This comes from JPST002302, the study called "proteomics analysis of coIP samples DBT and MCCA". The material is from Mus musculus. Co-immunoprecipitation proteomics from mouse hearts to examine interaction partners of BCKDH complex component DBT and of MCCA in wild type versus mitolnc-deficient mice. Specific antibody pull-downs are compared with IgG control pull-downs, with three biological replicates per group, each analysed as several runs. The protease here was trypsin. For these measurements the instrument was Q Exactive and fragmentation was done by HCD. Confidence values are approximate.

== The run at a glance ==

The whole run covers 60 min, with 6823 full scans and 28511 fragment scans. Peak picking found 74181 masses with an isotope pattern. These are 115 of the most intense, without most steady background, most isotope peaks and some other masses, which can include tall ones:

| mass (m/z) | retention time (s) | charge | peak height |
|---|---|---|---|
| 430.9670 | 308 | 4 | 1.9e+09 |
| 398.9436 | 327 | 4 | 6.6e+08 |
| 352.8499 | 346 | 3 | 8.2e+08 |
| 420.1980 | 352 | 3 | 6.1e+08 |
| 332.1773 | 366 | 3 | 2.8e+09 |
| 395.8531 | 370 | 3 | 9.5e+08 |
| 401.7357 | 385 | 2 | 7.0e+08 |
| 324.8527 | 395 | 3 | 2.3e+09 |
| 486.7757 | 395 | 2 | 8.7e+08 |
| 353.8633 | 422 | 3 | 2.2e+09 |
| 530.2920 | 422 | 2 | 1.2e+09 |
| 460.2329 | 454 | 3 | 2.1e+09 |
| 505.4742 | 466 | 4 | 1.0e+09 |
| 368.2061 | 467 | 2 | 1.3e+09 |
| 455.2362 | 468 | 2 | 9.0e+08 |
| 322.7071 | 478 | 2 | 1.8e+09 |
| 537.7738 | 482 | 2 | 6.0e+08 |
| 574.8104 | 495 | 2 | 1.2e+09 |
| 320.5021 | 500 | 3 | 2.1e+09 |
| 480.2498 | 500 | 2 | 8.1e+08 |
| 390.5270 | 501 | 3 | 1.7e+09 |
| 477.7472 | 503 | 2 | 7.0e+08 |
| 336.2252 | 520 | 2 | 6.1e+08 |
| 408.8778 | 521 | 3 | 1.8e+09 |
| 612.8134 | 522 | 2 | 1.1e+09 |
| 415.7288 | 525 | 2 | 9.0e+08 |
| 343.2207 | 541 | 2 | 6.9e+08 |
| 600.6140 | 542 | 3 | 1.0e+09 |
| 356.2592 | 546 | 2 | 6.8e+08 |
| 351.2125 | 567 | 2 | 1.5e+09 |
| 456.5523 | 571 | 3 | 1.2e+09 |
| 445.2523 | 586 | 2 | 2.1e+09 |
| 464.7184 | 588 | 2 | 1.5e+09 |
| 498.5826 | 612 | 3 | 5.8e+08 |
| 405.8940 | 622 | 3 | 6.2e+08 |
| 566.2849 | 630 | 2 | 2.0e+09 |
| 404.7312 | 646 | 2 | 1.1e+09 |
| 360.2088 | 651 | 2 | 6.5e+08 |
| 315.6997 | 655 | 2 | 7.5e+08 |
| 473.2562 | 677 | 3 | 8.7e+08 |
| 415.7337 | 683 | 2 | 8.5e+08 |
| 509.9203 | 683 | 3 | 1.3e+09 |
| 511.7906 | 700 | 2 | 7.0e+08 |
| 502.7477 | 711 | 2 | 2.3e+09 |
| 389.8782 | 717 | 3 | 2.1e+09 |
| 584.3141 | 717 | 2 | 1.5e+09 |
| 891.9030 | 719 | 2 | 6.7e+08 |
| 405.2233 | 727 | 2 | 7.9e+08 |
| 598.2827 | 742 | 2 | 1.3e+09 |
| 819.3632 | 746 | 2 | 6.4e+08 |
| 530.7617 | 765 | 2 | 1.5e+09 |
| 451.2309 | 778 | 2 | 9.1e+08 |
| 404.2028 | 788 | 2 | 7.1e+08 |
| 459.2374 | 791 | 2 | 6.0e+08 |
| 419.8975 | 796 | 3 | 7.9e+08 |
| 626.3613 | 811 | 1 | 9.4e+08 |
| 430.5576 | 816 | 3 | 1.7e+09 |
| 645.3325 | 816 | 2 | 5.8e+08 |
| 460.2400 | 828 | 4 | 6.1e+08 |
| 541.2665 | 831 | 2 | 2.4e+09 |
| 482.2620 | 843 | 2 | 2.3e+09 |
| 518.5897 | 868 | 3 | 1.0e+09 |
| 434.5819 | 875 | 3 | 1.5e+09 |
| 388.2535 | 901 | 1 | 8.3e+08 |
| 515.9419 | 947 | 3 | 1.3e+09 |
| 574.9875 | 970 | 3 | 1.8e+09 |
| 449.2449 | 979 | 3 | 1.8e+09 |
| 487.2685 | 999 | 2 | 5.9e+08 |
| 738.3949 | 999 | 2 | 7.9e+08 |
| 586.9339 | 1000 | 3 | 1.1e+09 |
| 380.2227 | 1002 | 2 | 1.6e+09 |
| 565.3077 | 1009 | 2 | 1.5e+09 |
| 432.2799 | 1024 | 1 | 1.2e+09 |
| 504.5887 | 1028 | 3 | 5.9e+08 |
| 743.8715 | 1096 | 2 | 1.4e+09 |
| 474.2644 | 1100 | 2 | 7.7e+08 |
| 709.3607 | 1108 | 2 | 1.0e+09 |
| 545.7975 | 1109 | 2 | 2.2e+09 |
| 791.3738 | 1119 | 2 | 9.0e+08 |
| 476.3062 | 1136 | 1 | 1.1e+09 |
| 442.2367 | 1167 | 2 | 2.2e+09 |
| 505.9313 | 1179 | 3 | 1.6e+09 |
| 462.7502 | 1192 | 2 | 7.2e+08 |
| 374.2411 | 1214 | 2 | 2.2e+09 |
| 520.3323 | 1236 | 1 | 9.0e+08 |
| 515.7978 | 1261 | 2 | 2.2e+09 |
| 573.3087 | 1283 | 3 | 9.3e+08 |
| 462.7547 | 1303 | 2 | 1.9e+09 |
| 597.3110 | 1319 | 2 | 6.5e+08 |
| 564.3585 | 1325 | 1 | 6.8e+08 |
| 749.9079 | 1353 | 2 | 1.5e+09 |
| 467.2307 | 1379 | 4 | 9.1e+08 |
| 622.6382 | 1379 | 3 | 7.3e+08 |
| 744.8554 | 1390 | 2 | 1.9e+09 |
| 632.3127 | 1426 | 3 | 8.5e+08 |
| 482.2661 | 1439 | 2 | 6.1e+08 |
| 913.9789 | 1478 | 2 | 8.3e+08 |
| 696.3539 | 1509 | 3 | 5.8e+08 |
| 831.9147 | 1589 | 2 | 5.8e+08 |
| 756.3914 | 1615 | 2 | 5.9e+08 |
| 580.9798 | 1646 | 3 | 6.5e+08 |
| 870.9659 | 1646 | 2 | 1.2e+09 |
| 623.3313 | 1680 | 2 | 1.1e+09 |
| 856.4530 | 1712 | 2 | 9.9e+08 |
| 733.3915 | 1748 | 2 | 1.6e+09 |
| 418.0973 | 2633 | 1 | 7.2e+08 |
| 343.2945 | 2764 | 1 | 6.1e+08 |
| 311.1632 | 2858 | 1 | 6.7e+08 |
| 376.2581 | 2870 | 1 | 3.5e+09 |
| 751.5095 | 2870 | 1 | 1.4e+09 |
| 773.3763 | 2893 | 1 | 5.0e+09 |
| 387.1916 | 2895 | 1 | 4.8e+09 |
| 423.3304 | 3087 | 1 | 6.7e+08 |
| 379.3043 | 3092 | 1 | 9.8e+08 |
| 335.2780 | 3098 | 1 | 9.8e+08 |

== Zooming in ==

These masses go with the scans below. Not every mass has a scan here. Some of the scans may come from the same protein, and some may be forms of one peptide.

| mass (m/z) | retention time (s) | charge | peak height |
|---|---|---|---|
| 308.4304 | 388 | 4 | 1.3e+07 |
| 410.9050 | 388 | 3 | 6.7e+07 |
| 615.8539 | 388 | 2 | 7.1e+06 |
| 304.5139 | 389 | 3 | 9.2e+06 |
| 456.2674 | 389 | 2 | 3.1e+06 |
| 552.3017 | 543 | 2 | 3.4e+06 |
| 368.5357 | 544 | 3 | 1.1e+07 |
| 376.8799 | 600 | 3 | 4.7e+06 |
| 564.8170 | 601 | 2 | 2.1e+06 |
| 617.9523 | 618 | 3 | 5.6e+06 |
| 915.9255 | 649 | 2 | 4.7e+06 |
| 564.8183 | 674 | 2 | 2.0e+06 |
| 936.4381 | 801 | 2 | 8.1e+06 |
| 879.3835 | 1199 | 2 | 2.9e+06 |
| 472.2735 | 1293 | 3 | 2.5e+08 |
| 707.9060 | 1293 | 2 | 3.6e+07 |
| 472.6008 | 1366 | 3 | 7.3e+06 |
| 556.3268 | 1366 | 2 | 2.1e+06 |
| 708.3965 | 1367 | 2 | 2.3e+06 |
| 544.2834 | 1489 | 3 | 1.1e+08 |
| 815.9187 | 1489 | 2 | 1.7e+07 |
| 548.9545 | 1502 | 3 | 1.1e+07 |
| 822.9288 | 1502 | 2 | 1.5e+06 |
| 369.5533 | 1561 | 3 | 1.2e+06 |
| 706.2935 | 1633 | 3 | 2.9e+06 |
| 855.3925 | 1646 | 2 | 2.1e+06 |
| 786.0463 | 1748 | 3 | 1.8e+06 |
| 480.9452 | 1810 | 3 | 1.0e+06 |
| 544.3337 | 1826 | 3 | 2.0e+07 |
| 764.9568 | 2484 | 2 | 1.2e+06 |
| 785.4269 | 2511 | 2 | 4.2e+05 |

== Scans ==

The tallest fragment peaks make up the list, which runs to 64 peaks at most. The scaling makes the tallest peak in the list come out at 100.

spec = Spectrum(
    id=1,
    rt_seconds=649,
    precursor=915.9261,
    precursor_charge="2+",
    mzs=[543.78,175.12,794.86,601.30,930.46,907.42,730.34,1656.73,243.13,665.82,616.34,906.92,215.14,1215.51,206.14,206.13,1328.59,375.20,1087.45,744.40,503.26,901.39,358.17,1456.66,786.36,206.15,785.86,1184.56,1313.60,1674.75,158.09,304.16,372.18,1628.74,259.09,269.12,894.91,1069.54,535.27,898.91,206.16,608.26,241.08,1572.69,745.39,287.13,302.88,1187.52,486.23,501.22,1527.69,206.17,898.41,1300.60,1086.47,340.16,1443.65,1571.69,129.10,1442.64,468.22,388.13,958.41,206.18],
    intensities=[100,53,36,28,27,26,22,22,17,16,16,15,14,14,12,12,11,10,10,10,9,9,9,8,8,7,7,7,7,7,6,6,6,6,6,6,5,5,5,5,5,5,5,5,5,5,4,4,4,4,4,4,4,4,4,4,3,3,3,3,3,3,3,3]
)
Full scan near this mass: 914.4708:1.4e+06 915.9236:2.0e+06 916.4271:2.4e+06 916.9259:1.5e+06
Annotated peaks:
158.09	y1-NH3
175.12	y1
215.14	a2
241.08	int. EE-H2O
243.13	b2
259.09	int. EE
287.13	y2-NH3
304.16	y2
358.17	y3-NH3
372.18	b3
375.20	y3
388.13	int. EEE
486.23	y4-NH3
501.22	b4
503.26	y4
535.27	y9-NH3²⁺
543.78	y9²⁺
601.30	y10²⁺
608.26	b10²⁺
616.34	y5
665.82	y11²⁺
730.34	y12²⁺
744.40	y6
785.86	y13-H2O²⁺
786.36	y13-H2O²⁺ iso1
794.86	y13²⁺
901.39	b7
906.92	p-H2O²⁺
907.42	p-NH3²⁺
930.46	y8
958.41	b8
1069.54	y9-NH3
1087.45	b9
1184.56	y10-NH3
1187.52	a10
1215.51	b10
1300.60	a11
1313.60	y11-NH3
1328.59	b11
1442.64	y12-NH3
1443.65	y12-NH3 iso1
1456.66	b12
1527.69	b13
1571.69	y13-NH3
1572.69	y13-NH3 iso1
1628.74	a14
1656.73	b14
Candidates:
#1 LEEEEDRGQ(+0.98)QLQAER 60%
#2 LEEEEDRGQQ(+0.98)LQAER 35%
Protein: a variant or close relative of Myosin-11 (Myh11, O08638)

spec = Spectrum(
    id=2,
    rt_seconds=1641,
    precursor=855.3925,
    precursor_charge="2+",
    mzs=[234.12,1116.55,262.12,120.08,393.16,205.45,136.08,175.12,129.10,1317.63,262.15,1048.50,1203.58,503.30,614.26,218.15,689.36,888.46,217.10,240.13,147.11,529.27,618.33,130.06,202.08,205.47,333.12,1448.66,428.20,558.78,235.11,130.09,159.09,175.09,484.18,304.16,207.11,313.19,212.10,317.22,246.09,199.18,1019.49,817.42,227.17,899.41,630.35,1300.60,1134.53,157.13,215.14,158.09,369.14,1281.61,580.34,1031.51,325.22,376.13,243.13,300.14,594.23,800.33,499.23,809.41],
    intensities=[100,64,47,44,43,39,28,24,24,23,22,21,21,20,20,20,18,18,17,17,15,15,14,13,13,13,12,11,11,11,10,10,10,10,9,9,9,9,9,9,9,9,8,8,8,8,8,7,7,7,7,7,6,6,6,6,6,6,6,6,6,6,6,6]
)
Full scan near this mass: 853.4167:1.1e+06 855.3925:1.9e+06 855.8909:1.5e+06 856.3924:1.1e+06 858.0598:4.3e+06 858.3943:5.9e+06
Annotated peaks:
120.08	imm F
129.10	y1-H2O
130.09	y1-NH3
147.11	y1
159.09	imm W
202.08	int. NS
218.15	y2
234.12	a2
246.09	int. MN
262.12	b2
300.14	int. PMA
317.22	y3
333.12	int. MNS
376.13	b3-NH3
393.16	b3
428.20	int. PMAQ
499.23	int. PMAQA
503.30	y4
558.78	y10²⁺
594.23	b5
614.26	int. PMAQAD
618.33	y5
689.36	y6
817.42	y7
888.46	y8
1019.49	y9
1116.55	y10
1203.58	y11
1300.60	y12-NH3
1317.63	y12
1448.66	y13
Candidates:
#1 NFMNSPMAQADWVAK 99%
Protein: Myosin-11 (Myh11, O08638)

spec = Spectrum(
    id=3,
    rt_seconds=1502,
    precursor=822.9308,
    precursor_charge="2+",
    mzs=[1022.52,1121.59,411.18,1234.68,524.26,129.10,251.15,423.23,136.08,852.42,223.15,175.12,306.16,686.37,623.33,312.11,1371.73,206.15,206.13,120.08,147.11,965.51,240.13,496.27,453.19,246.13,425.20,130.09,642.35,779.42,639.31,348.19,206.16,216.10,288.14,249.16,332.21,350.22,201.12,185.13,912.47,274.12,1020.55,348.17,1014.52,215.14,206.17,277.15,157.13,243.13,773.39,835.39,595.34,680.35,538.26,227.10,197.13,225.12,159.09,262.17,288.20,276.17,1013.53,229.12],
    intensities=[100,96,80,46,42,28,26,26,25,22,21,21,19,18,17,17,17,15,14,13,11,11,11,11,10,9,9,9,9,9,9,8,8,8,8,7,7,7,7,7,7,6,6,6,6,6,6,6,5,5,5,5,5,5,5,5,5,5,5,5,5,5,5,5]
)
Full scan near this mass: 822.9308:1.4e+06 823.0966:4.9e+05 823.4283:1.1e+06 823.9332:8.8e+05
Annotated peaks:
120.08	imm F
175.12	y1
201.12	int. VT
223.15	int. HL-CO
246.13	a2
251.15	int. HL
274.12	b2
276.17	y2
312.11	int. C(+71.04)H
350.22	int. HLV
411.18	b3
423.23	y3
425.20	int. C(+71.04)HL
496.27	a4
524.26	b4
538.26	y4
595.34	a5
623.33	b5
639.31	y5
680.35	b6
686.37	y12²⁺
773.39	y13²⁺
835.39	y7-NH3
852.42	y7
965.51	y8
1022.52	y9
1121.59	y10
1234.68	y11
1371.73	y12
Candidates:
#1 VC(+71.04)HLVGINVTDFTR 90%
Protein: Myosin-11 (Myh11, O08638)

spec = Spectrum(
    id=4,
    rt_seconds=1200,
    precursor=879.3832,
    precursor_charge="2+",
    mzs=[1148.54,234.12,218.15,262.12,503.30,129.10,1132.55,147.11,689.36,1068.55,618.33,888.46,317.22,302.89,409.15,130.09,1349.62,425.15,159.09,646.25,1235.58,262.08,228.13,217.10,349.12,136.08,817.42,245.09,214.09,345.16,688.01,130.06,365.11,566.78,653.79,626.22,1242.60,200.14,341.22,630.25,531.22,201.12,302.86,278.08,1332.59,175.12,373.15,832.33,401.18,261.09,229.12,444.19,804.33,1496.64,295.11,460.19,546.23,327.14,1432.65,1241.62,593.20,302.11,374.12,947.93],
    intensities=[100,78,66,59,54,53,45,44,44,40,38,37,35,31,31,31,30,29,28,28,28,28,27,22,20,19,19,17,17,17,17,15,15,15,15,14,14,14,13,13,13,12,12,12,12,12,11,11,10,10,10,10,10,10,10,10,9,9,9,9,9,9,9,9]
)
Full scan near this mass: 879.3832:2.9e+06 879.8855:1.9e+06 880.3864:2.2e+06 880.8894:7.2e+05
Against scan 2, the neutral mass is about 47.98 Da heavier. Shared peaks include that scan's y1, y2, y3, y4, y5, y6, y7 and y8. Shifted by that mass: that scan's y13 to 1496.64.
Annotated peaks:
129.10	y1-H2O
130.09	y1-NH3
147.11	y1
159.09	imm W
200.14	y2-H2O
201.12	y2-NH3
218.15	y2
234.12	a2
245.09	b2-NH3
261.09	int. PM(+31.99)
262.08	int. M(+15.99)N
262.12	b2
295.11	int. FM(+15.99)
302.11	int. DW
317.22	y3
345.16	b3-CH4SO
349.12	int. M(+15.99)NS
373.15	int. ADW
401.18	int. DWV
409.15	b3
460.19	int. PM(+31.99)AQ
503.30	y4
531.22	int. PM(+31.99)AQA
546.23	b5-CH4SO
593.20	b5-NH3
618.33	y5
646.25	int. PM(+31.99)AQAD
689.36	y6
817.42	y7
888.46	y8
1148.54	y10
1235.58	y11
1332.59	y12-NH3
1349.62	y12
1432.65	y13-CH4SO
1496.64	y13
Candidates:
#1 NFM(+15.99)NSPM(+31.99)AQADWVAK 90%
Protein: Myosin-11 (Myh11, O08638)

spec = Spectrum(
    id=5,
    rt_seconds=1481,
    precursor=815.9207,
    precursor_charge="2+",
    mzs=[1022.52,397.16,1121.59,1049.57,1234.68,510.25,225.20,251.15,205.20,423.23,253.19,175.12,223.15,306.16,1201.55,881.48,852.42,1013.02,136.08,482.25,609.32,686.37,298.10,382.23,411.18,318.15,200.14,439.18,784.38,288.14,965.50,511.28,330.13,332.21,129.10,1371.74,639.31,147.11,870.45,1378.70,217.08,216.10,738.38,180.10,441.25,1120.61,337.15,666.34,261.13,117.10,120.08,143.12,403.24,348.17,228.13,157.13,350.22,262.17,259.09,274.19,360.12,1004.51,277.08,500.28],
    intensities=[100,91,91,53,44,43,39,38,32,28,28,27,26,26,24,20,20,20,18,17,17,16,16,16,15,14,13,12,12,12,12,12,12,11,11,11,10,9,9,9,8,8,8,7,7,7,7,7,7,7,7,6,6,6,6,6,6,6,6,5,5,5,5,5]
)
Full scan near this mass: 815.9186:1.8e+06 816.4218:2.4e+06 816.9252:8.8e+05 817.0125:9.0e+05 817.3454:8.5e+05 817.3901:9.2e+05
Relative to scan 3, the neutral mass is about 14.02 Da lighter. Shared peaks include scan 3's y5, y7, y8, y9, y10, y11, y12 and y12²⁺. Moved by the same mass: scan 3's b3 to 397.16, b4 to 510.25, b5 to 609.32, b6 to 666.34.
Annotated peaks:
120.08	imm F
175.12	y1
200.14	int. IN-CO
217.08	int. TD
223.15	int. HL-CO
228.13	int. IN
251.15	int. HL
298.10	int. C(+57.02)H
350.22	int. HLV
397.16	b3
411.18	int. C(+57.02)HL
423.23	y3
482.25	a4
510.25	b4
609.32	b5
639.31	y5
666.34	b6
686.37	y12²⁺
738.38	y6
852.42	y7
965.50	y8
1004.51	y9-H2O
1022.52	y9
1121.59	y10
1234.68	y11
1371.74	y12
Candidates:
#1 VC(+57.02)HLVGINVTDFTR 99%
Protein: Myosin-11 (Myh11, O08638)

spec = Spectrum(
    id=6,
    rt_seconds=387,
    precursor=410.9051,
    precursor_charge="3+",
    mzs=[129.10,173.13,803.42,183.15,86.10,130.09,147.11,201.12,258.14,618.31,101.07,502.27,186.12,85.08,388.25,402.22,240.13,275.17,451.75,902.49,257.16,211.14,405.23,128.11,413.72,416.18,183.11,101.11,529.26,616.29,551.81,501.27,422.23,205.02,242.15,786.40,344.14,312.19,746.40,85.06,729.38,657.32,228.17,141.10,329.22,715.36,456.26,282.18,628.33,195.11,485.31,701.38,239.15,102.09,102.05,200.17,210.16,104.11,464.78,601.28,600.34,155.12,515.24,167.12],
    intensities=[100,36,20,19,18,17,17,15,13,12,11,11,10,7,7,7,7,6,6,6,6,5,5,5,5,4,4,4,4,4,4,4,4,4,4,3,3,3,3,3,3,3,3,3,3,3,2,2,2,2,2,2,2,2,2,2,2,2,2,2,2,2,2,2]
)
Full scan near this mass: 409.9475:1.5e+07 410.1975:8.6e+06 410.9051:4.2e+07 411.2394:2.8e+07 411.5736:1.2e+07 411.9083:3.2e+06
Annotated peaks:
86.10	imm L/I
101.07	imm Q
101.11	a1
129.10	y1-H2O
130.09	y1-NH3
147.11	y1
173.13	int. VT-CO
183.11	int. VT-H2O
186.12	int. GK
200.17	a2
201.12	int. VT
210.16	b2-H2O
211.14	b2-NH3
228.17	b2
242.15	int. IQ
257.16	y2-H2O
258.14	y2-NH3
275.17	y2
312.19	b3-NH3
329.22	b3
344.14	int. DDI
388.25	y3
402.22	y7²⁺
405.23	p-NH3³⁺
413.72	b8-NH3²⁺
416.18	int. GKDD
422.23	b8²⁺
451.75	y8²⁺
485.31	b5
502.27	y9²⁺
551.81	y10²⁺
601.28	y5-NH3
618.31	y5
729.38	y6-NH3
746.40	y6
786.40	y7-NH3
803.42	y7
902.49	y8
Candidates:
#1 KVTVGKDDIQK 99%
Protein: Myosin-11 (Myh11, O08638)

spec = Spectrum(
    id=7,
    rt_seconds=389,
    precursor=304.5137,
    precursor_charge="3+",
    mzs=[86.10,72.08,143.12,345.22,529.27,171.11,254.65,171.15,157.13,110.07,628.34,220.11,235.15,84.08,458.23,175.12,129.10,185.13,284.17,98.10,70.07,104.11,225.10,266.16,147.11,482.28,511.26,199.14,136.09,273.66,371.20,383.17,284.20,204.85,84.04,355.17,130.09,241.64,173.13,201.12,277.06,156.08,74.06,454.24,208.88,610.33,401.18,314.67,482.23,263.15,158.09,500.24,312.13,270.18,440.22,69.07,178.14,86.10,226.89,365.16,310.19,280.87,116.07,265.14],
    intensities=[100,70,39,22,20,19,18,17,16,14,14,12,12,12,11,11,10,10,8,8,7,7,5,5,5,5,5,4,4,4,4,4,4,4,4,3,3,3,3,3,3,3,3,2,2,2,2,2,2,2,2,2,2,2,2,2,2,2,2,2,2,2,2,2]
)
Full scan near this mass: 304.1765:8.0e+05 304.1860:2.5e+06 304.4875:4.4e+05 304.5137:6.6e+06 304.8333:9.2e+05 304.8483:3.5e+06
Annotated peaks:
72.08	imm V
74.06	y1²⁺
84.08	imm K-NH3
86.10	imm L/I
110.07	imm H
129.10	y1-H2O
130.09	y1-NH3
143.12	int. AV-CO
147.11	y1
157.13	a2
171.11	int. AV
171.15	int. VV-CO
185.13	b2
199.14	int. VV
225.10	int. SH
265.14	y5²⁺
266.16	y2-H2O
270.18	int. AVV
284.17	y2
284.20	b3
312.13	int. SSH
314.67	y6²⁺
371.20	y3
383.17	int. ASSH
440.22	y4-H2O
458.23	y4
511.26	y5-H2O
529.27	y5
610.33	y6-H2O
628.34	y6
Candidates:
#1 LAVVASSHK 99%
Protein: Myosin-11 (Myh11, O08638)

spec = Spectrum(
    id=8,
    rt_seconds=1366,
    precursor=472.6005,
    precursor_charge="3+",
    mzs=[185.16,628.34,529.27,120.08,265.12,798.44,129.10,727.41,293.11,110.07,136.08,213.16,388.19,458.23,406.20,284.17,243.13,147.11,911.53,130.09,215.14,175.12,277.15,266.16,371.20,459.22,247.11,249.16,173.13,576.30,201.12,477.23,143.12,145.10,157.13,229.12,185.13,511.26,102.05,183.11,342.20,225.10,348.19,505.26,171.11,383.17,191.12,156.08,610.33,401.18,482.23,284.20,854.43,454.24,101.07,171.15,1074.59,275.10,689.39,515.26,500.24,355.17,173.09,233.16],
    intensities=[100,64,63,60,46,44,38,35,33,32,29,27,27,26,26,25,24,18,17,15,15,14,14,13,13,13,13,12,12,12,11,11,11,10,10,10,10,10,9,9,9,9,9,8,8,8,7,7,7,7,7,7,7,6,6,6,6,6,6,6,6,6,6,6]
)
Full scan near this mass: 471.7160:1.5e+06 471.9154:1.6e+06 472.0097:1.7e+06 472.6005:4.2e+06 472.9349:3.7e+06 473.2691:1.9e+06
Against scan 7, the neutral mass is about 504.26 Da heavier. The peaks in common include scan 7's y1, y2, y3, y4, y5 and y6. Shifted by that mass: that scan's b2 to 689.39 (b6 here).
Annotated peaks:
110.07	imm H
129.10	y1-H2O
130.09	y1-NH3
136.08	imm Y
143.12	int. AV-CO
147.11	y1
157.13	int. LA-CO
171.11	int. AV
185.13	int. LA
185.16	a2
213.16	b2
215.14	int. IQ(+0.98)-CO
225.10	int. SH
243.13	int. IQ(+0.98)
249.16	int. YL-CO
265.12	int. Q(+0.98)Y-CO
266.16	y2-H2O
277.15	int. YL
284.17	y2
284.20	int. LAV
293.11	int. Q(+0.98)Y
342.20	b3
348.19	int. YLA
371.20	y3
383.17	int. ASSH
406.20	int. IQ(+0.98)Y
458.23	y4
477.23	int. Q(+0.98)YLA
505.26	b4
511.26	y5-H2O
529.27	y5
610.33	y6-H2O
628.34	y6
689.39	b6
727.41	y7
798.44	y8
911.53	y9
1074.59	y10
Candidates:
#1 VIQ(+0.98)YLAVVASSHK 99%
Protein: Myosin-11 (Myh11, O08638)

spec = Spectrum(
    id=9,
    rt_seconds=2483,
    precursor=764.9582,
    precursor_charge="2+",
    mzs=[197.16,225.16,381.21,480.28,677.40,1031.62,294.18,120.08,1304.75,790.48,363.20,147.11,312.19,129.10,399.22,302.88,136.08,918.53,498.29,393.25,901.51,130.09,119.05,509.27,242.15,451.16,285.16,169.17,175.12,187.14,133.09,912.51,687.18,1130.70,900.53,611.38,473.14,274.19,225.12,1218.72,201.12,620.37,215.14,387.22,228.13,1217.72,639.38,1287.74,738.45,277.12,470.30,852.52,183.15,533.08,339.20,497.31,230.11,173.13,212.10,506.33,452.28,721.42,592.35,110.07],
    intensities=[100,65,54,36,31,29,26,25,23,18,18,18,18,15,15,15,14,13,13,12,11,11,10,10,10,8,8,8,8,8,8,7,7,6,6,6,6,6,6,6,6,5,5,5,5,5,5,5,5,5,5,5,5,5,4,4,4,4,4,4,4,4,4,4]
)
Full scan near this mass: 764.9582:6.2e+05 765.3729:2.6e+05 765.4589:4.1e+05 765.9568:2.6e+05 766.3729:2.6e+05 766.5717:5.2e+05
Annotated peaks:
120.08	imm F
129.10	y1-H2O
130.09	y1-NH3
147.11	y1
197.16	a2
225.16	b2
228.13	int. NI
242.15	int. LQ
285.16	int. LGN
294.18	y2
312.19	b3
381.21	b4-H2O
387.22	int. SSVL
393.25	y3
399.22	b4
470.30	a5
480.28	b5-H2O
498.29	b5
506.33	y4
611.38	b6
620.37	y5
677.40	y6
721.42	b7-H2O
790.48	y7
852.52	b8
901.51	y8-NH3
918.53	y8
1031.62	y9
1130.70	y10
1217.72	y11
1218.72	y11 iso1
1304.75	y12
Candidates:
#1 (+26.02)-VVSSVLQLGNIVFK 90%
Protein: Myosin-11 (Myh11, O08638)

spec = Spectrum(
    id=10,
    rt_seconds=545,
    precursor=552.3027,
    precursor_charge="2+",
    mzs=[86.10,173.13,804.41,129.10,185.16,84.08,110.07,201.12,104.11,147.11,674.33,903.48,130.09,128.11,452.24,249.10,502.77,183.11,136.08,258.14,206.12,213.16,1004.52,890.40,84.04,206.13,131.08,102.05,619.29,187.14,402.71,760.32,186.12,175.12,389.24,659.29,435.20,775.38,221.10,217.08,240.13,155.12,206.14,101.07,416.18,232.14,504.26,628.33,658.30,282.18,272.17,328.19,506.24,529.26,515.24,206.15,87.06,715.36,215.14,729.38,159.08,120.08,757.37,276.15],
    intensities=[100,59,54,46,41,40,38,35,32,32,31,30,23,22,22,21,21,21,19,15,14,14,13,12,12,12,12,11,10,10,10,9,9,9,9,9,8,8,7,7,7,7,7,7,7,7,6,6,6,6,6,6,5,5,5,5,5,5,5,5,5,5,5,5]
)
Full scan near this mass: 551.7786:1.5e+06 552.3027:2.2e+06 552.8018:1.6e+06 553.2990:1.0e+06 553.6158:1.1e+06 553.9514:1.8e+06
Annotated peaks:
84.08	imm K-NH3
86.10	imm L/I
129.10	y1-H2O
130.09	y1-NH3
147.11	y1
173.13	a2
183.11	b2-H2O
186.12	int. GK
201.12	b2
258.14	y2-H2O
276.15	y2
282.18	b3-H2O
389.24	y3
402.71	y7²⁺
416.18	int. GKDD
452.24	y8²⁺
502.77	y9²⁺
504.26	y4
619.29	y5
715.36	b7
729.38	y6-H2O
804.41	y7
903.48	y8
1004.52	y9
Candidates:
#1 VTVGKDDIQ(+0.98)K 99%
Protein: Myosin-11 (Myh11, O08638)

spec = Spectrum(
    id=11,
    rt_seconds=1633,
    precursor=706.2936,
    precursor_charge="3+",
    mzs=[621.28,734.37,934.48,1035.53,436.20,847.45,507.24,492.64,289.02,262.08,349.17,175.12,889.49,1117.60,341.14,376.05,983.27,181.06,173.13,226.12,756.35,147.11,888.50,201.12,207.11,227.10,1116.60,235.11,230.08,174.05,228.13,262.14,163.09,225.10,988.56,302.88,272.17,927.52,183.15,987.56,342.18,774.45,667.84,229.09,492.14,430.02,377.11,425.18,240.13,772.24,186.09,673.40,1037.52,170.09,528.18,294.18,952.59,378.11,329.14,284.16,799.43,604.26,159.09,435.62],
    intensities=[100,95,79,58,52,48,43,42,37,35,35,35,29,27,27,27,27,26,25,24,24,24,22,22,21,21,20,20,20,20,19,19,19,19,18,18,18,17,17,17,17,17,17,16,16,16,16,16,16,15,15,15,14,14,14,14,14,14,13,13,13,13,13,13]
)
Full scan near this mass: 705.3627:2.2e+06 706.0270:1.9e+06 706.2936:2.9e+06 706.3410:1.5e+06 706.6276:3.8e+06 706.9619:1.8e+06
Annotated peaks:
147.11	y1
173.13	int. VT-CO
186.09	int. NA
201.12	int. VT
228.13	int. LN
230.08	int. ND
262.08	b2
262.14	y2
329.14	int. DNV
349.17	y3
430.02	b3
436.20	y4
507.24	y5
604.26	y6-NH3
621.28	y6
734.37	y7
847.45	y8
934.48	y9
983.27	b8
1035.53	y10
Candidates:
#1 NM(+15.99)DPLNDNVTSLLNASSDK with an iron(III) ion in place of three protons (+52.911 Da) (unlocalised) 90%
Protein: Myosin-11 (Myh11, O08638)

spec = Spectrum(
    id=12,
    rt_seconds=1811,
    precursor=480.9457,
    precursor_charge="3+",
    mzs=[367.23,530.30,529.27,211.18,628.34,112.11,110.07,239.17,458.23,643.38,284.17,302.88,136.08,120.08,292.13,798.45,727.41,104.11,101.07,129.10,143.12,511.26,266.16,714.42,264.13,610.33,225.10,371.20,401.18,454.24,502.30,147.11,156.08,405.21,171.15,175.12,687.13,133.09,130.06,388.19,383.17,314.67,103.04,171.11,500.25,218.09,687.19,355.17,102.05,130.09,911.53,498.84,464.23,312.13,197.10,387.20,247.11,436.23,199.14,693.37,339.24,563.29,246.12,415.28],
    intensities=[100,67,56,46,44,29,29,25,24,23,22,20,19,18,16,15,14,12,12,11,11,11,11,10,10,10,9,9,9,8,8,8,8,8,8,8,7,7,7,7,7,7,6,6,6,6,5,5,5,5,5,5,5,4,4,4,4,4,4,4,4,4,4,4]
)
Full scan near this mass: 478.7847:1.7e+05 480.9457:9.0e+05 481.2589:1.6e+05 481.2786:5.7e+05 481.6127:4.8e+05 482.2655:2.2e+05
Compared with scan 8, this peptide measures about 25.04 Da heavier. The peaks in common include that scan's y2, y3, y4, y5, y6, y7, y8 and y9. Shifted by that mass: that scan's b3 to 367.23, b4 to 530.30, b6 to 714.42.
Annotated peaks:
101.07	imm Q
110.07	imm H
129.10	y1-H2O
130.09	y1-NH3
136.08	imm Y
143.12	int. AV-CO
147.11	y1
171.11	int. AV
171.15	int. VV-CO
197.10	int. SH-CO
199.14	int. VV
211.18	a2
225.10	int. SH
239.17	b2
264.13	int. QY-CO
266.16	y2-H2O
284.17	y2
292.13	int. QY
312.13	int. SSH
314.67	y6²⁺
339.24	a3
367.23	b3
371.20	y3
383.17	int. ASSH
405.21	int. IQY
458.23	y4
502.30	a4
511.26	y5-H2O
529.27	y5
530.30	b4
610.33	y6-H2O
628.34	y6
643.38	b5
714.42	b6
727.41	y7
798.45	y8
911.53	y9
Candidates:
#1 (+26.02)-VIQYLAVVASSHK 90%
Protein: Myosin-11 (Myh11, O08638)

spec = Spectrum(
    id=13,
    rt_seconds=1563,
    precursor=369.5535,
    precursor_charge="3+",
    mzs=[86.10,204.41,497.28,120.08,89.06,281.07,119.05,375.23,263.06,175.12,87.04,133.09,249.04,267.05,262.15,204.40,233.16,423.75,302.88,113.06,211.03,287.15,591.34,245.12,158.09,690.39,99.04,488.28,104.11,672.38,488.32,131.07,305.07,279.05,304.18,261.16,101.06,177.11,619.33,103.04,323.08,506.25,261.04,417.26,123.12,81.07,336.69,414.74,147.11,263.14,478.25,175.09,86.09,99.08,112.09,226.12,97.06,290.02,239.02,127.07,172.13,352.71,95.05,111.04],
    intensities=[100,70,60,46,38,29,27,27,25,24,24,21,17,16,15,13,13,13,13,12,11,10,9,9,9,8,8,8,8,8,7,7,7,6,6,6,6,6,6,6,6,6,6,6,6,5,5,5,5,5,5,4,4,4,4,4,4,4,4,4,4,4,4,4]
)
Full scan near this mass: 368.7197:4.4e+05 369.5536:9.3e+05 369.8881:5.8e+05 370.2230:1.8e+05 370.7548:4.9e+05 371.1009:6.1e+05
Annotated peaks:
86.10	imm L/I
112.09	imm R-NH3
120.08	imm F
158.09	y1-NH3
175.12	y1
233.16	a2
245.12	y2-NH3
261.16	b2
262.15	y2
304.18	int. FR
336.69	y5-H2O²⁺
375.23	y3
414.74	b6-NH3²⁺
417.26	b3
423.75	y6²⁺
488.28	y7-H2O²⁺
488.32	y4
497.28	y7²⁺
506.25	int. FRW(+15.99)
591.34	a4
619.33	b4
672.38	y5-H2O
690.39	y5
Candidates:
#1 LFRW(+15.99)ILSR 90%
Protein: Myosin-11 (Myh11, O08638)

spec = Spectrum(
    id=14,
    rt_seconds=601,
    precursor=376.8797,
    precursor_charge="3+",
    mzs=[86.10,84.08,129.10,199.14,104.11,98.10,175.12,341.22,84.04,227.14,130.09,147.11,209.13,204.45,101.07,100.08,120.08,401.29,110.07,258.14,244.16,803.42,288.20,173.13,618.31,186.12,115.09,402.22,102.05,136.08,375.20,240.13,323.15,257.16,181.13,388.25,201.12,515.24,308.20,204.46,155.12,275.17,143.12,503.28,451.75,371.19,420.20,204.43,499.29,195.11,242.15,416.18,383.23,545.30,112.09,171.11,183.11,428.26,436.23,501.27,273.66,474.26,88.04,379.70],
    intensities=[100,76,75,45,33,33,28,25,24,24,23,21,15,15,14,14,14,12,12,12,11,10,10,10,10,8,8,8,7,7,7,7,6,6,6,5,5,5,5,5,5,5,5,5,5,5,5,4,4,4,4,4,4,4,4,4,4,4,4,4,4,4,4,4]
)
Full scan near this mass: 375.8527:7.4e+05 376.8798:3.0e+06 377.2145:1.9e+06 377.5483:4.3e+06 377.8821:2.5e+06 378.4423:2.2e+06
Compared with scan 6, this peptide measures about 102.08 Da lighter. Shared peaks include that scan's y1, y2, y3, y5, y7, y7²⁺ and y8²⁺. Moved by the same mass, divided by the ion's charge: scan 6's b3 to 227.14 (b2 here), b5 to 383.23 (b4 here), b8²⁺ to 371.19 (b7²⁺ here).
Annotated peaks:
84.04	imm Q-NH3
84.08	imm K-NH3
86.10	imm L/I
88.04	imm D
98.10	a1
101.07	imm Q
129.10	y1-H2O
130.09	y1-NH3
147.11	y1
199.14	a2
209.13	b2-H2O
227.14	b2
257.16	y2-H2O
258.14	y2-NH3
275.17	y2
308.20	b3-H2O
371.19	b7²⁺
383.23	b4
388.25	y3
402.22	y7²⁺
416.18	int. GKDD
451.75	y8²⁺
503.28	y4
618.31	y5
803.42	y7
Candidates:
#1 (+26.02)-VTVGKDDIQK 85%
Protein: Myosin-11 (Myh11, O08638)

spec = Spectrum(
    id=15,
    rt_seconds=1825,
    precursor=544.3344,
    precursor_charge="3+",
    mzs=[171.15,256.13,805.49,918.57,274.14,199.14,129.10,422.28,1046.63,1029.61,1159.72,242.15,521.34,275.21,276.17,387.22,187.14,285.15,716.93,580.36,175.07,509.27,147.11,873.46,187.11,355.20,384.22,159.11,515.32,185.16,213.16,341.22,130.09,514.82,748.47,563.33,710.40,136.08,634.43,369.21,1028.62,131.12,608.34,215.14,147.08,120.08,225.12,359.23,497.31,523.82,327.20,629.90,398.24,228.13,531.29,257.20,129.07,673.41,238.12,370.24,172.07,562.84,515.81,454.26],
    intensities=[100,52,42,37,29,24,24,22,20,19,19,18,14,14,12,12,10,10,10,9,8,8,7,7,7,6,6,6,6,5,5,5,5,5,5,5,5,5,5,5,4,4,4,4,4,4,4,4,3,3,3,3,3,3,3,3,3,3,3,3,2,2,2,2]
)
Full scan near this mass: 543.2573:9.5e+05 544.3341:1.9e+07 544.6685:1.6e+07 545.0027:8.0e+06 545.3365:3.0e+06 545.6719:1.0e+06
Annotated peaks:
120.08	imm F
129.10	y1-H2O
130.09	y1-NH3
147.08	int. SS-CO
147.11	y1
159.11	int. VS-CO
171.15	a2
172.07	int. GN
175.07	int. SS
185.16	int. VL-CO
187.11	int. VS
199.14	b2
213.16	int. VL
228.13	int. NI
242.15	int. LQ
256.13	int. VSS-H2O
257.20	y2-H2O
274.14	int. VSS
275.21	y2
276.17	int. FK
285.15	int. LGN
327.20	int. NIV
341.22	int. VLQ
355.20	b4-H2O
384.22	int. GNIV
387.22	int. SSVL
398.24	int. LGNI
422.28	y3
454.26	b5-H2O
521.34	y4
523.82	y9²⁺
580.36	y10²⁺
629.90	y11²⁺
634.43	y5
673.41	y12²⁺
716.93	y13²⁺
748.47	y6
805.49	y7
918.57	y8
1029.61	y9-NH3
1046.63	y9
1159.72	y10
Candidates:
#1 VVSSVLQLGNIVFKK 99%
Protein: Myosin-11 (Myh11, O08638)

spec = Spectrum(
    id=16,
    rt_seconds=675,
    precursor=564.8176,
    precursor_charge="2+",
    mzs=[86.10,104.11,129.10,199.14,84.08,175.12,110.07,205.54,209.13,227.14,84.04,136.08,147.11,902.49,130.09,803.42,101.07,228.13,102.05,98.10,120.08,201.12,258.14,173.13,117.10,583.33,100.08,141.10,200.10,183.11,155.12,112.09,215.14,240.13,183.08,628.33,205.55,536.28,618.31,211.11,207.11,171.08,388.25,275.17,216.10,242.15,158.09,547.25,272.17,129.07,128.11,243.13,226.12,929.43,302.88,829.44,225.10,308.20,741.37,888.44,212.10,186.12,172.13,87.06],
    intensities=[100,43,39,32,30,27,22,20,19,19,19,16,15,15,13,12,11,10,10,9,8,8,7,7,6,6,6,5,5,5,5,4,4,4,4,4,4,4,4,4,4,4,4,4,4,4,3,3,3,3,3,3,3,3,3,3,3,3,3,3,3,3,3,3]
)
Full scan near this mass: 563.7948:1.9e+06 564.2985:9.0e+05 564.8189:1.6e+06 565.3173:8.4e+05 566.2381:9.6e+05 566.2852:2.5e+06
The same neutral mass as scan 14, at another charge. The peaks in common include that scan's b2, y1, y2, y3, y5 and y7.
Annotated peaks:
84.04	imm Q-NH3
84.08	imm K-NH3
86.10	imm L/I
98.10	a1
101.07	imm Q
129.10	y1-H2O
130.09	y1-NH3
147.11	y1
199.14	a2
209.13	b2-H2O
227.14	b2
258.14	y2-NH3
275.17	y2
308.20	b3-H2O
388.25	y3
618.31	y5
741.37	b7
803.42	y7
902.49	y8
Candidates:
#1 (+26.02)-VTVGKDDIQK 85%
Protein: Myosin-11 (Myh11, O08638)

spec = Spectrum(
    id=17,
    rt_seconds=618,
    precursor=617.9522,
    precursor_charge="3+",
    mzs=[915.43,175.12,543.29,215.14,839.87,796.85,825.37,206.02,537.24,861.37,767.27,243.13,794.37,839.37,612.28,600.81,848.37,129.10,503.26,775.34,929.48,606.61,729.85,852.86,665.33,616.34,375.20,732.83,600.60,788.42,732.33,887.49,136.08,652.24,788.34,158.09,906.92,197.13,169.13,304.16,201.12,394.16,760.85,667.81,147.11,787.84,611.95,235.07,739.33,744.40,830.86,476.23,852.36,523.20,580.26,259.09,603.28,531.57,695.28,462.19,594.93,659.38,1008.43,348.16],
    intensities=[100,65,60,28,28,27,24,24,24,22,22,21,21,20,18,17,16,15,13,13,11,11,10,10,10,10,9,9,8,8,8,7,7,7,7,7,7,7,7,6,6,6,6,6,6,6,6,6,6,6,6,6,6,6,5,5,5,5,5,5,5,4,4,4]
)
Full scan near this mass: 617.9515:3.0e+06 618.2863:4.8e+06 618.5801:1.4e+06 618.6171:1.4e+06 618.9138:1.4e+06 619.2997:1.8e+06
Annotated peaks:
158.09	y1-NH3
175.12	y1
215.14	a2
243.13	b2
259.09	int. EE
304.16	y2
375.20	y3
394.16	b3
462.19	b7²⁺
503.26	y4
523.20	b4
537.24	y13³⁺
543.29	y9²⁺
580.26	y14³⁺
600.81	y10²⁺
611.95	p-H2O³⁺
612.28	p-NH3³⁺
616.34	y5
652.24	b5
665.33	y11²⁺
729.85	y12²⁺
739.33	b12²⁺
744.40	y6
767.27	b6
796.85	y13-NH3²⁺
830.86	b14-NH3²⁺
839.37	b14²⁺
839.87	b14²⁺ iso1
861.37	y14-NH3²⁺
929.48	y8
Candidates:
#1 LEEEEDRGQQLQAER with a sodium ion in place of a proton (+21.982 Da); the site is not settled 90%
Protein: a variant or close relative of Myosin-11 (Myh11, O08638)

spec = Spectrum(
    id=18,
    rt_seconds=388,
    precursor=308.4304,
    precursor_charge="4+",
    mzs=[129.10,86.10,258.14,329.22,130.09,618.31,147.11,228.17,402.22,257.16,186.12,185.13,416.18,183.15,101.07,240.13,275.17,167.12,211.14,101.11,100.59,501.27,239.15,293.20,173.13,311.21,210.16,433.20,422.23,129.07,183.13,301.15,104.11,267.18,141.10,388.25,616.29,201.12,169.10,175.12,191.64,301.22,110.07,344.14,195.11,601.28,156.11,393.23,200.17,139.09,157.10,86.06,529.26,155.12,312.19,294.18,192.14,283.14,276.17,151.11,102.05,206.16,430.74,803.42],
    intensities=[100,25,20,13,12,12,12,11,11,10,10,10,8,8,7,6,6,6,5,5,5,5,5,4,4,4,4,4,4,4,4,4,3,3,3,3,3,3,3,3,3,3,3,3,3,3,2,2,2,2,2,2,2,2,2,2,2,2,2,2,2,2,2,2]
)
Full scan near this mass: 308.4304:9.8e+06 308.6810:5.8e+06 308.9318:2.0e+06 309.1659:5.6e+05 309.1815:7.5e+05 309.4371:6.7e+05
Same neutral mass as scan 6, at another charge and at about the same time. The peaks in common include scan 6's b3, b8²⁺, y1, y2, y3, y5, y7 and y7²⁺.
Annotated peaks:
86.10	imm L/I
101.07	imm Q
101.11	a1
129.10	y1-H2O
130.09	y1-NH3
147.11	y1
156.11	b3-H2O²⁺
200.17	a2
210.16	b2-H2O
211.14	b2-NH3
228.17	b2
257.16	y2-H2O
258.14	y2-NH3
275.17	y2
301.15	int. GKD
301.22	a3
311.21	b3-H2O
312.19	b3-NH3
329.22	b3
344.14	int. DDI
388.25	y3
402.22	y7²⁺
416.18	int. GKDD
422.23	b8²⁺
601.28	y5-NH3
618.31	y5
803.42	y7
Candidates:
#1 KVTVGKDDIQK 99%
Protein: Myosin-11 (Myh11, O08638)

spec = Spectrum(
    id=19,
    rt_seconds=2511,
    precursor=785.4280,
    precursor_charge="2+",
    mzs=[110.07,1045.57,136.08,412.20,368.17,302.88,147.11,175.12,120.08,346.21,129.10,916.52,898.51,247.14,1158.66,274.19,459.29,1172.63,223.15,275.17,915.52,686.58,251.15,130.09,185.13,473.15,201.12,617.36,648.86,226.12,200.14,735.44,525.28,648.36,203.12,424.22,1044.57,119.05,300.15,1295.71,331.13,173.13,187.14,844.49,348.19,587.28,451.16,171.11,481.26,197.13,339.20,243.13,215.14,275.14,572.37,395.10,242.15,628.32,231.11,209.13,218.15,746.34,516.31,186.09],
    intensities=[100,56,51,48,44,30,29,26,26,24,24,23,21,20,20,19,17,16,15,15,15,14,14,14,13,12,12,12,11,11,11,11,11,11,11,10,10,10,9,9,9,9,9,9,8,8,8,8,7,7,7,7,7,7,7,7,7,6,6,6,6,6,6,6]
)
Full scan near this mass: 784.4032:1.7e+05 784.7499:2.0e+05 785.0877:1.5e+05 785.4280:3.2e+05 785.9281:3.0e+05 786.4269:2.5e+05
Annotated peaks:
110.07	imm H
120.08	imm F
129.10	y1-H2O
130.09	y1-NH3
136.08	imm Y
147.11	y1
185.13	int. LA
200.14	y2-H2O
201.12	y2-NH3
218.15	y2
223.15	int. HI-CO
242.15	int. LAG
247.14	a2
251.15	int. HI
275.14	b2
275.17	y3
346.21	y4
412.20	b3
424.22	int. IFY
459.29	y5
525.28	b4
572.37	y6
587.28	int. IFYY
648.36	y11²⁺
648.86	y11²⁺ iso1
735.44	y7
898.51	y8
1045.57	y9
1158.66	y10
Candidates:
#1 (+26.02)-TFHIFYYLLAGAK 90%
Protein: Myosin-11 (Myh11, O08638)

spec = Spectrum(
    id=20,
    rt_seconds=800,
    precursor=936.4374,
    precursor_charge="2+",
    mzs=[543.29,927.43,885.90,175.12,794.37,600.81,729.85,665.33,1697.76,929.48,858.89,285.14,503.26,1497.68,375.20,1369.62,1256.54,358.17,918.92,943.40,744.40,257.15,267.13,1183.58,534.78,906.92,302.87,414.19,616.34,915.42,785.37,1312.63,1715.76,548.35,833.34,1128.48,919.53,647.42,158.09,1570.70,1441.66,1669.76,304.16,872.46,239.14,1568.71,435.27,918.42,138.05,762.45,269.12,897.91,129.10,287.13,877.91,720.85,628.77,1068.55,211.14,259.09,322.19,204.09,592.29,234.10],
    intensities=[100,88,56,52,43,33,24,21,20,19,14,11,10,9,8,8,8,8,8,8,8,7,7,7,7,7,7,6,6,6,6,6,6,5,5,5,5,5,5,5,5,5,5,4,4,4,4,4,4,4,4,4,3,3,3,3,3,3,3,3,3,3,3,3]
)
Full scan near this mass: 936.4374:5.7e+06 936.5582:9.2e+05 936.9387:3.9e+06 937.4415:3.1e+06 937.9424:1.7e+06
Compared with scan 17, the neutral mass is about 20.03 Da heavier. The peaks in common include scan 17's y4, y5, y6, y8, y9²⁺, y10²⁺, y11²⁺ and y12²⁺. Shifted by that mass: scan 17's b3 to 414.19.
Annotated peaks:
158.09	y1-NH3
175.12	y1
257.15	a2
259.09	int. EE
267.13	b2-H2O
285.14	b2
287.13	y2-NH3
304.16	y2
358.17	y3-NH3
375.20	y3
414.19	b3
503.26	y4
534.78	y9-NH3²⁺
543.29	y9²⁺
592.29	y10-NH3²⁺
600.81	y10²⁺
616.34	y5
628.77	b10²⁺
665.33	y11²⁺
720.85	y12-H2O²⁺
729.85	y12²⁺
744.40	y6
785.37	y13-H2O²⁺
794.37	y13²⁺
858.89	y14²⁺
872.46	y7
927.43	p-H2O²⁺
929.48	y8
943.40	b7
1068.55	y9-NH3
1128.48	b9
1183.58	y10-NH3
1256.54	b10
1312.63	y11-NH3
1369.62	b11
1441.66	y12-NH3
1497.68	b12
1568.71	b13
1570.70	y13-NH3
1669.76	a14
1697.76	b14
Candidates:
#1 (+42.01)-LEEEEDRGQQLQAER 80%
Protein: a variant or close relative of Myosin-11 (Myh11, O08638), if the peptide is right

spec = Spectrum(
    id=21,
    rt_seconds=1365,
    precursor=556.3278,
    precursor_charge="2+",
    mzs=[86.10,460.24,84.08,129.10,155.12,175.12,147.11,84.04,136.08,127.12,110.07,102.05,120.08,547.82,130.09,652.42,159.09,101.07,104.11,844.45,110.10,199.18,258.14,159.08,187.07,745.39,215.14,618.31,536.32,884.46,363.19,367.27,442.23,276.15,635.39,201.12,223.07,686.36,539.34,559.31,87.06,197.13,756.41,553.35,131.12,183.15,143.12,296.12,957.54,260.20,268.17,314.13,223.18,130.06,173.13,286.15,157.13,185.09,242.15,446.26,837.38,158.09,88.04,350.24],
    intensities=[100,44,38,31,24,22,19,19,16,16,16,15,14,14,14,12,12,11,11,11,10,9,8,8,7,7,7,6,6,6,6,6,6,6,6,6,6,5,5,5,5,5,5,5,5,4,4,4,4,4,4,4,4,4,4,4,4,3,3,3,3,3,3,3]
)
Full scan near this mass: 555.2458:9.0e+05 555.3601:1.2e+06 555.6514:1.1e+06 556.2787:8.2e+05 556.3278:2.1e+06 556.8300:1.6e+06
Annotated peaks:
84.04	imm E-H2O
84.08	imm K-NH3
86.10	imm L/I
102.05	imm E
127.12	a1
129.10	y1-H2O
130.09	y1-NH3
147.11	y1
155.12	b1
159.09	imm W
185.09	int. PS
197.13	int. VP
258.14	y2-H2O
276.15	y2
286.15	int. VW
296.12	int. PSE-H2O
314.13	int. PSE
350.24	b3-NH3
363.19	y3
367.27	b3
442.23	y4-H2O
460.24	y4
536.32	b4-NH3
547.82	p-NH3²⁺
553.35	b4
559.31	y5
635.39	b5-NH3
652.42	b5
745.39	y6
844.45	y7
957.54	y8
Candidates:
#1 (+26.02)-KLVWVPSEK 90%
Protein: Myosin-11 (Myh11, O08638)

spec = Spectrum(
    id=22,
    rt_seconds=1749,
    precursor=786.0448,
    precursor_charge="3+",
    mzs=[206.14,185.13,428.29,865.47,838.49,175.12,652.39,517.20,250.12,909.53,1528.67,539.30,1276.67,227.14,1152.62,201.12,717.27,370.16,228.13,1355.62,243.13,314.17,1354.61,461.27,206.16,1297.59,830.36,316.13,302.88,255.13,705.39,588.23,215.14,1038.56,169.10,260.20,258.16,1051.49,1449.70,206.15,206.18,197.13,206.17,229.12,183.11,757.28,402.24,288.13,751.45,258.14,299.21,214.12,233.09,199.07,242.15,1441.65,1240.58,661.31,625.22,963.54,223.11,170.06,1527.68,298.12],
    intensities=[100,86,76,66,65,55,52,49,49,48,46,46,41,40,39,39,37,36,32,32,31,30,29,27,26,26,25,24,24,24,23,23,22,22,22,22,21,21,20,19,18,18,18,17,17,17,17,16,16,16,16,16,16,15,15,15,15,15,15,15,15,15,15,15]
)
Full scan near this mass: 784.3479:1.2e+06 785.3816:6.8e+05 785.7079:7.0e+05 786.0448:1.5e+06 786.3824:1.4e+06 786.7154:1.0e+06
Annotated peaks:
175.12	y1
227.14	a2
255.13	b2
258.14	int. ASV
314.17	int. AEL
370.16	b3
402.24	y3
517.20	b4
539.30	y4
588.23	b5
652.39	y5
717.27	b6
751.45	y6
830.36	b7
838.49	y7
909.53	y8
1038.56	y9
1051.49	y18²⁺
1152.62	y10
Candidates:
#1 (+26.02)-VEDM(+15.99)AELTC(+57.02)LNEASVLHNLR 90%
Protein: Myosin-11 (Myh11, O08638)

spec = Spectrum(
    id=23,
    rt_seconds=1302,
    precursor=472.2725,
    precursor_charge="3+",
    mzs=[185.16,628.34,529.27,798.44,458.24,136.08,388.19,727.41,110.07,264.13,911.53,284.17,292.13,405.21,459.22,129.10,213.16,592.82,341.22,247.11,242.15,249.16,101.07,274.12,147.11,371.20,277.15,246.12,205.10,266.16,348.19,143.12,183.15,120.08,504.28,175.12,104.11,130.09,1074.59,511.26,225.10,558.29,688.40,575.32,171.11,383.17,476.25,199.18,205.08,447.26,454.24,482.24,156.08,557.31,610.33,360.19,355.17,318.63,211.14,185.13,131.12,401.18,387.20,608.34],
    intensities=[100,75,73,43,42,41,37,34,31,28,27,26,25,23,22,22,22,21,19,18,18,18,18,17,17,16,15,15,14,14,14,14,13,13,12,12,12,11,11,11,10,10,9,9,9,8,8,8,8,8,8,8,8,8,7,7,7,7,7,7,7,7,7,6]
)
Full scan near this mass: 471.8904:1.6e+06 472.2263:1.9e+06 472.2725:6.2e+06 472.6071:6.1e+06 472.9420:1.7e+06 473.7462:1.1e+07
Compared with scan 8, this peptide measures about 0.98 Da lighter. Shared peaks include that scan's y3, y4, y5, y6, y7, y8, y9 and y10. Moved by the same mass: that scan's b3 to 341.22, b4 to 504.28, b6 to 688.40.
Annotated peaks:
101.07	imm Q
110.07	imm H
129.10	y1-H2O
130.09	y1-NH3
136.08	imm Y
143.12	int. AV-CO
147.11	y1
171.11	int. AV
185.13	int. LA
185.16	a2
213.16	b2
225.10	int. SH
242.15	int. IQ
249.16	int. YL-CO
264.13	int. QY-CO
266.16	y2-H2O
277.15	int. YL
284.17	y2
292.13	int. QY
341.22	b3
348.19	int. YLA
371.20	y3
383.17	int. ASSH
405.21	int. IQY
447.26	y9-H2O²⁺
458.24	y4
476.25	int. QYLA
504.28	b4
511.26	y5-H2O
529.27	y5
592.82	y11-H2O²⁺
610.33	y6-H2O
628.34	y6
688.40	b6
727.41	y7
798.44	y8
911.53	y9
1074.59	y10
Candidates:
#1 VIQYLAVVASSHK 99%
Protein: Myosin-11 (Myh11, O08638)

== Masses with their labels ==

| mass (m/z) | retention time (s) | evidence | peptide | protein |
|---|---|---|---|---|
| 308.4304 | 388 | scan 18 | KVTVGKDDIQK | Myh11 |
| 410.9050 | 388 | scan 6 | KVTVGKDDIQK | Myh11 |
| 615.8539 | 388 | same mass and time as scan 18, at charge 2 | KVTVGKDDIQK | Myh11 |
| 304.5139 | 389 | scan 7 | LAVVASSHK | Myh11 |
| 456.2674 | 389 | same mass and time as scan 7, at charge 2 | LAVVASSHK | Myh11 |
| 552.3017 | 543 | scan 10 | VTVGKDDIQ(+0.98)K | Myh11 |
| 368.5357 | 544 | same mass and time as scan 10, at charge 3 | VTVGKDDIQ(+0.98)K | Myh11 |
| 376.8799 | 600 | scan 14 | (+26.02)-VTVGKDDIQK | Myh11 |
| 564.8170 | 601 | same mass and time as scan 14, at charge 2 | (+26.02)-VTVGKDDIQK | Myh11 |
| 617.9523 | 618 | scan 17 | LEEEEDRGQQLQAER with a sodium ion in place of a proton (+21.982 Da); the site is not settled | a variant or close relative of Myh11 |
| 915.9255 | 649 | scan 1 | LEEEEDRGQ(+0.98)QLQAER (site uncertain) | a variant or close relative of Myh11 |
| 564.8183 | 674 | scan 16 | (+26.02)-VTVGKDDIQK | Myh11 |
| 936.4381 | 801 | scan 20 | (+42.01)-LEEEEDRGQQLQAER (uncertain) | a variant or close relative of Myh11, if the peptide is right |
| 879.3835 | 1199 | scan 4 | NFM(+15.99)NSPM(+31.99)AQADWVAK | Myh11 |
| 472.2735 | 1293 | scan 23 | VIQYLAVVASSHK | Myh11 |
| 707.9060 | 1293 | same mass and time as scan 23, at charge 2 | VIQYLAVVASSHK | Myh11 |
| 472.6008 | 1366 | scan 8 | VIQ(+0.98)YLAVVASSHK | Myh11 |
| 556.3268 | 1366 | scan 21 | (+26.02)-KLVWVPSEK | Myh11 |
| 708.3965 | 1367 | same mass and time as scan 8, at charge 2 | VIQ(+0.98)YLAVVASSHK | Myh11 |
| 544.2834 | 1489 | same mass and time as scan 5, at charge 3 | VC(+57.02)HLVGINVTDFTR | Myh11 |
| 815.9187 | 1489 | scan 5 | VC(+57.02)HLVGINVTDFTR | Myh11 |
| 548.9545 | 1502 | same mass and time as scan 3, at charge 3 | VC(+71.04)HLVGINVTDFTR | Myh11 |
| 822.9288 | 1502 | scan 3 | VC(+71.04)HLVGINVTDFTR | Myh11 |
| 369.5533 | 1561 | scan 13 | LFRW(+15.99)ILSR | Myh11 |
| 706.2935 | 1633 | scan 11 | NM(+15.99)DPLNDNVTSLLNASSDK, carrying an iron(III) ion in place of three protons (+52.911 Da) at an undetermined site | Myh11 |
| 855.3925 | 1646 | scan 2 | NFMNSPMAQADWVAK | Myh11 |
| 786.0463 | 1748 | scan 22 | (+26.02)-VEDM(+15.99)AELTC(+57.02)LNEASVLHNLR | Myh11 |
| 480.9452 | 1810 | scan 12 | (+26.02)-VIQYLAVVASSHK | Myh11 |
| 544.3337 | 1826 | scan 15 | VVSSVLQLGNIVFKK | Myh11 |
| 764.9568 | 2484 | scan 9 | (+26.02)-VVSSVLQLGNIVFK | Myh11 |
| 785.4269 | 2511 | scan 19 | (+26.02)-TFHIFYYLLAGAK | Myh11 |

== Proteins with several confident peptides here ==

- Scans 1, 2, 3, 4, 5, 6, 7, 8, 9, 10, 11, 12, 13, 14, 15, 16, 17, 18, 19, 21, 22 and 23: 14 peptides of Myosin-11 (Myh11, O08638) or of its close relatives. Scan 20 may belong here too.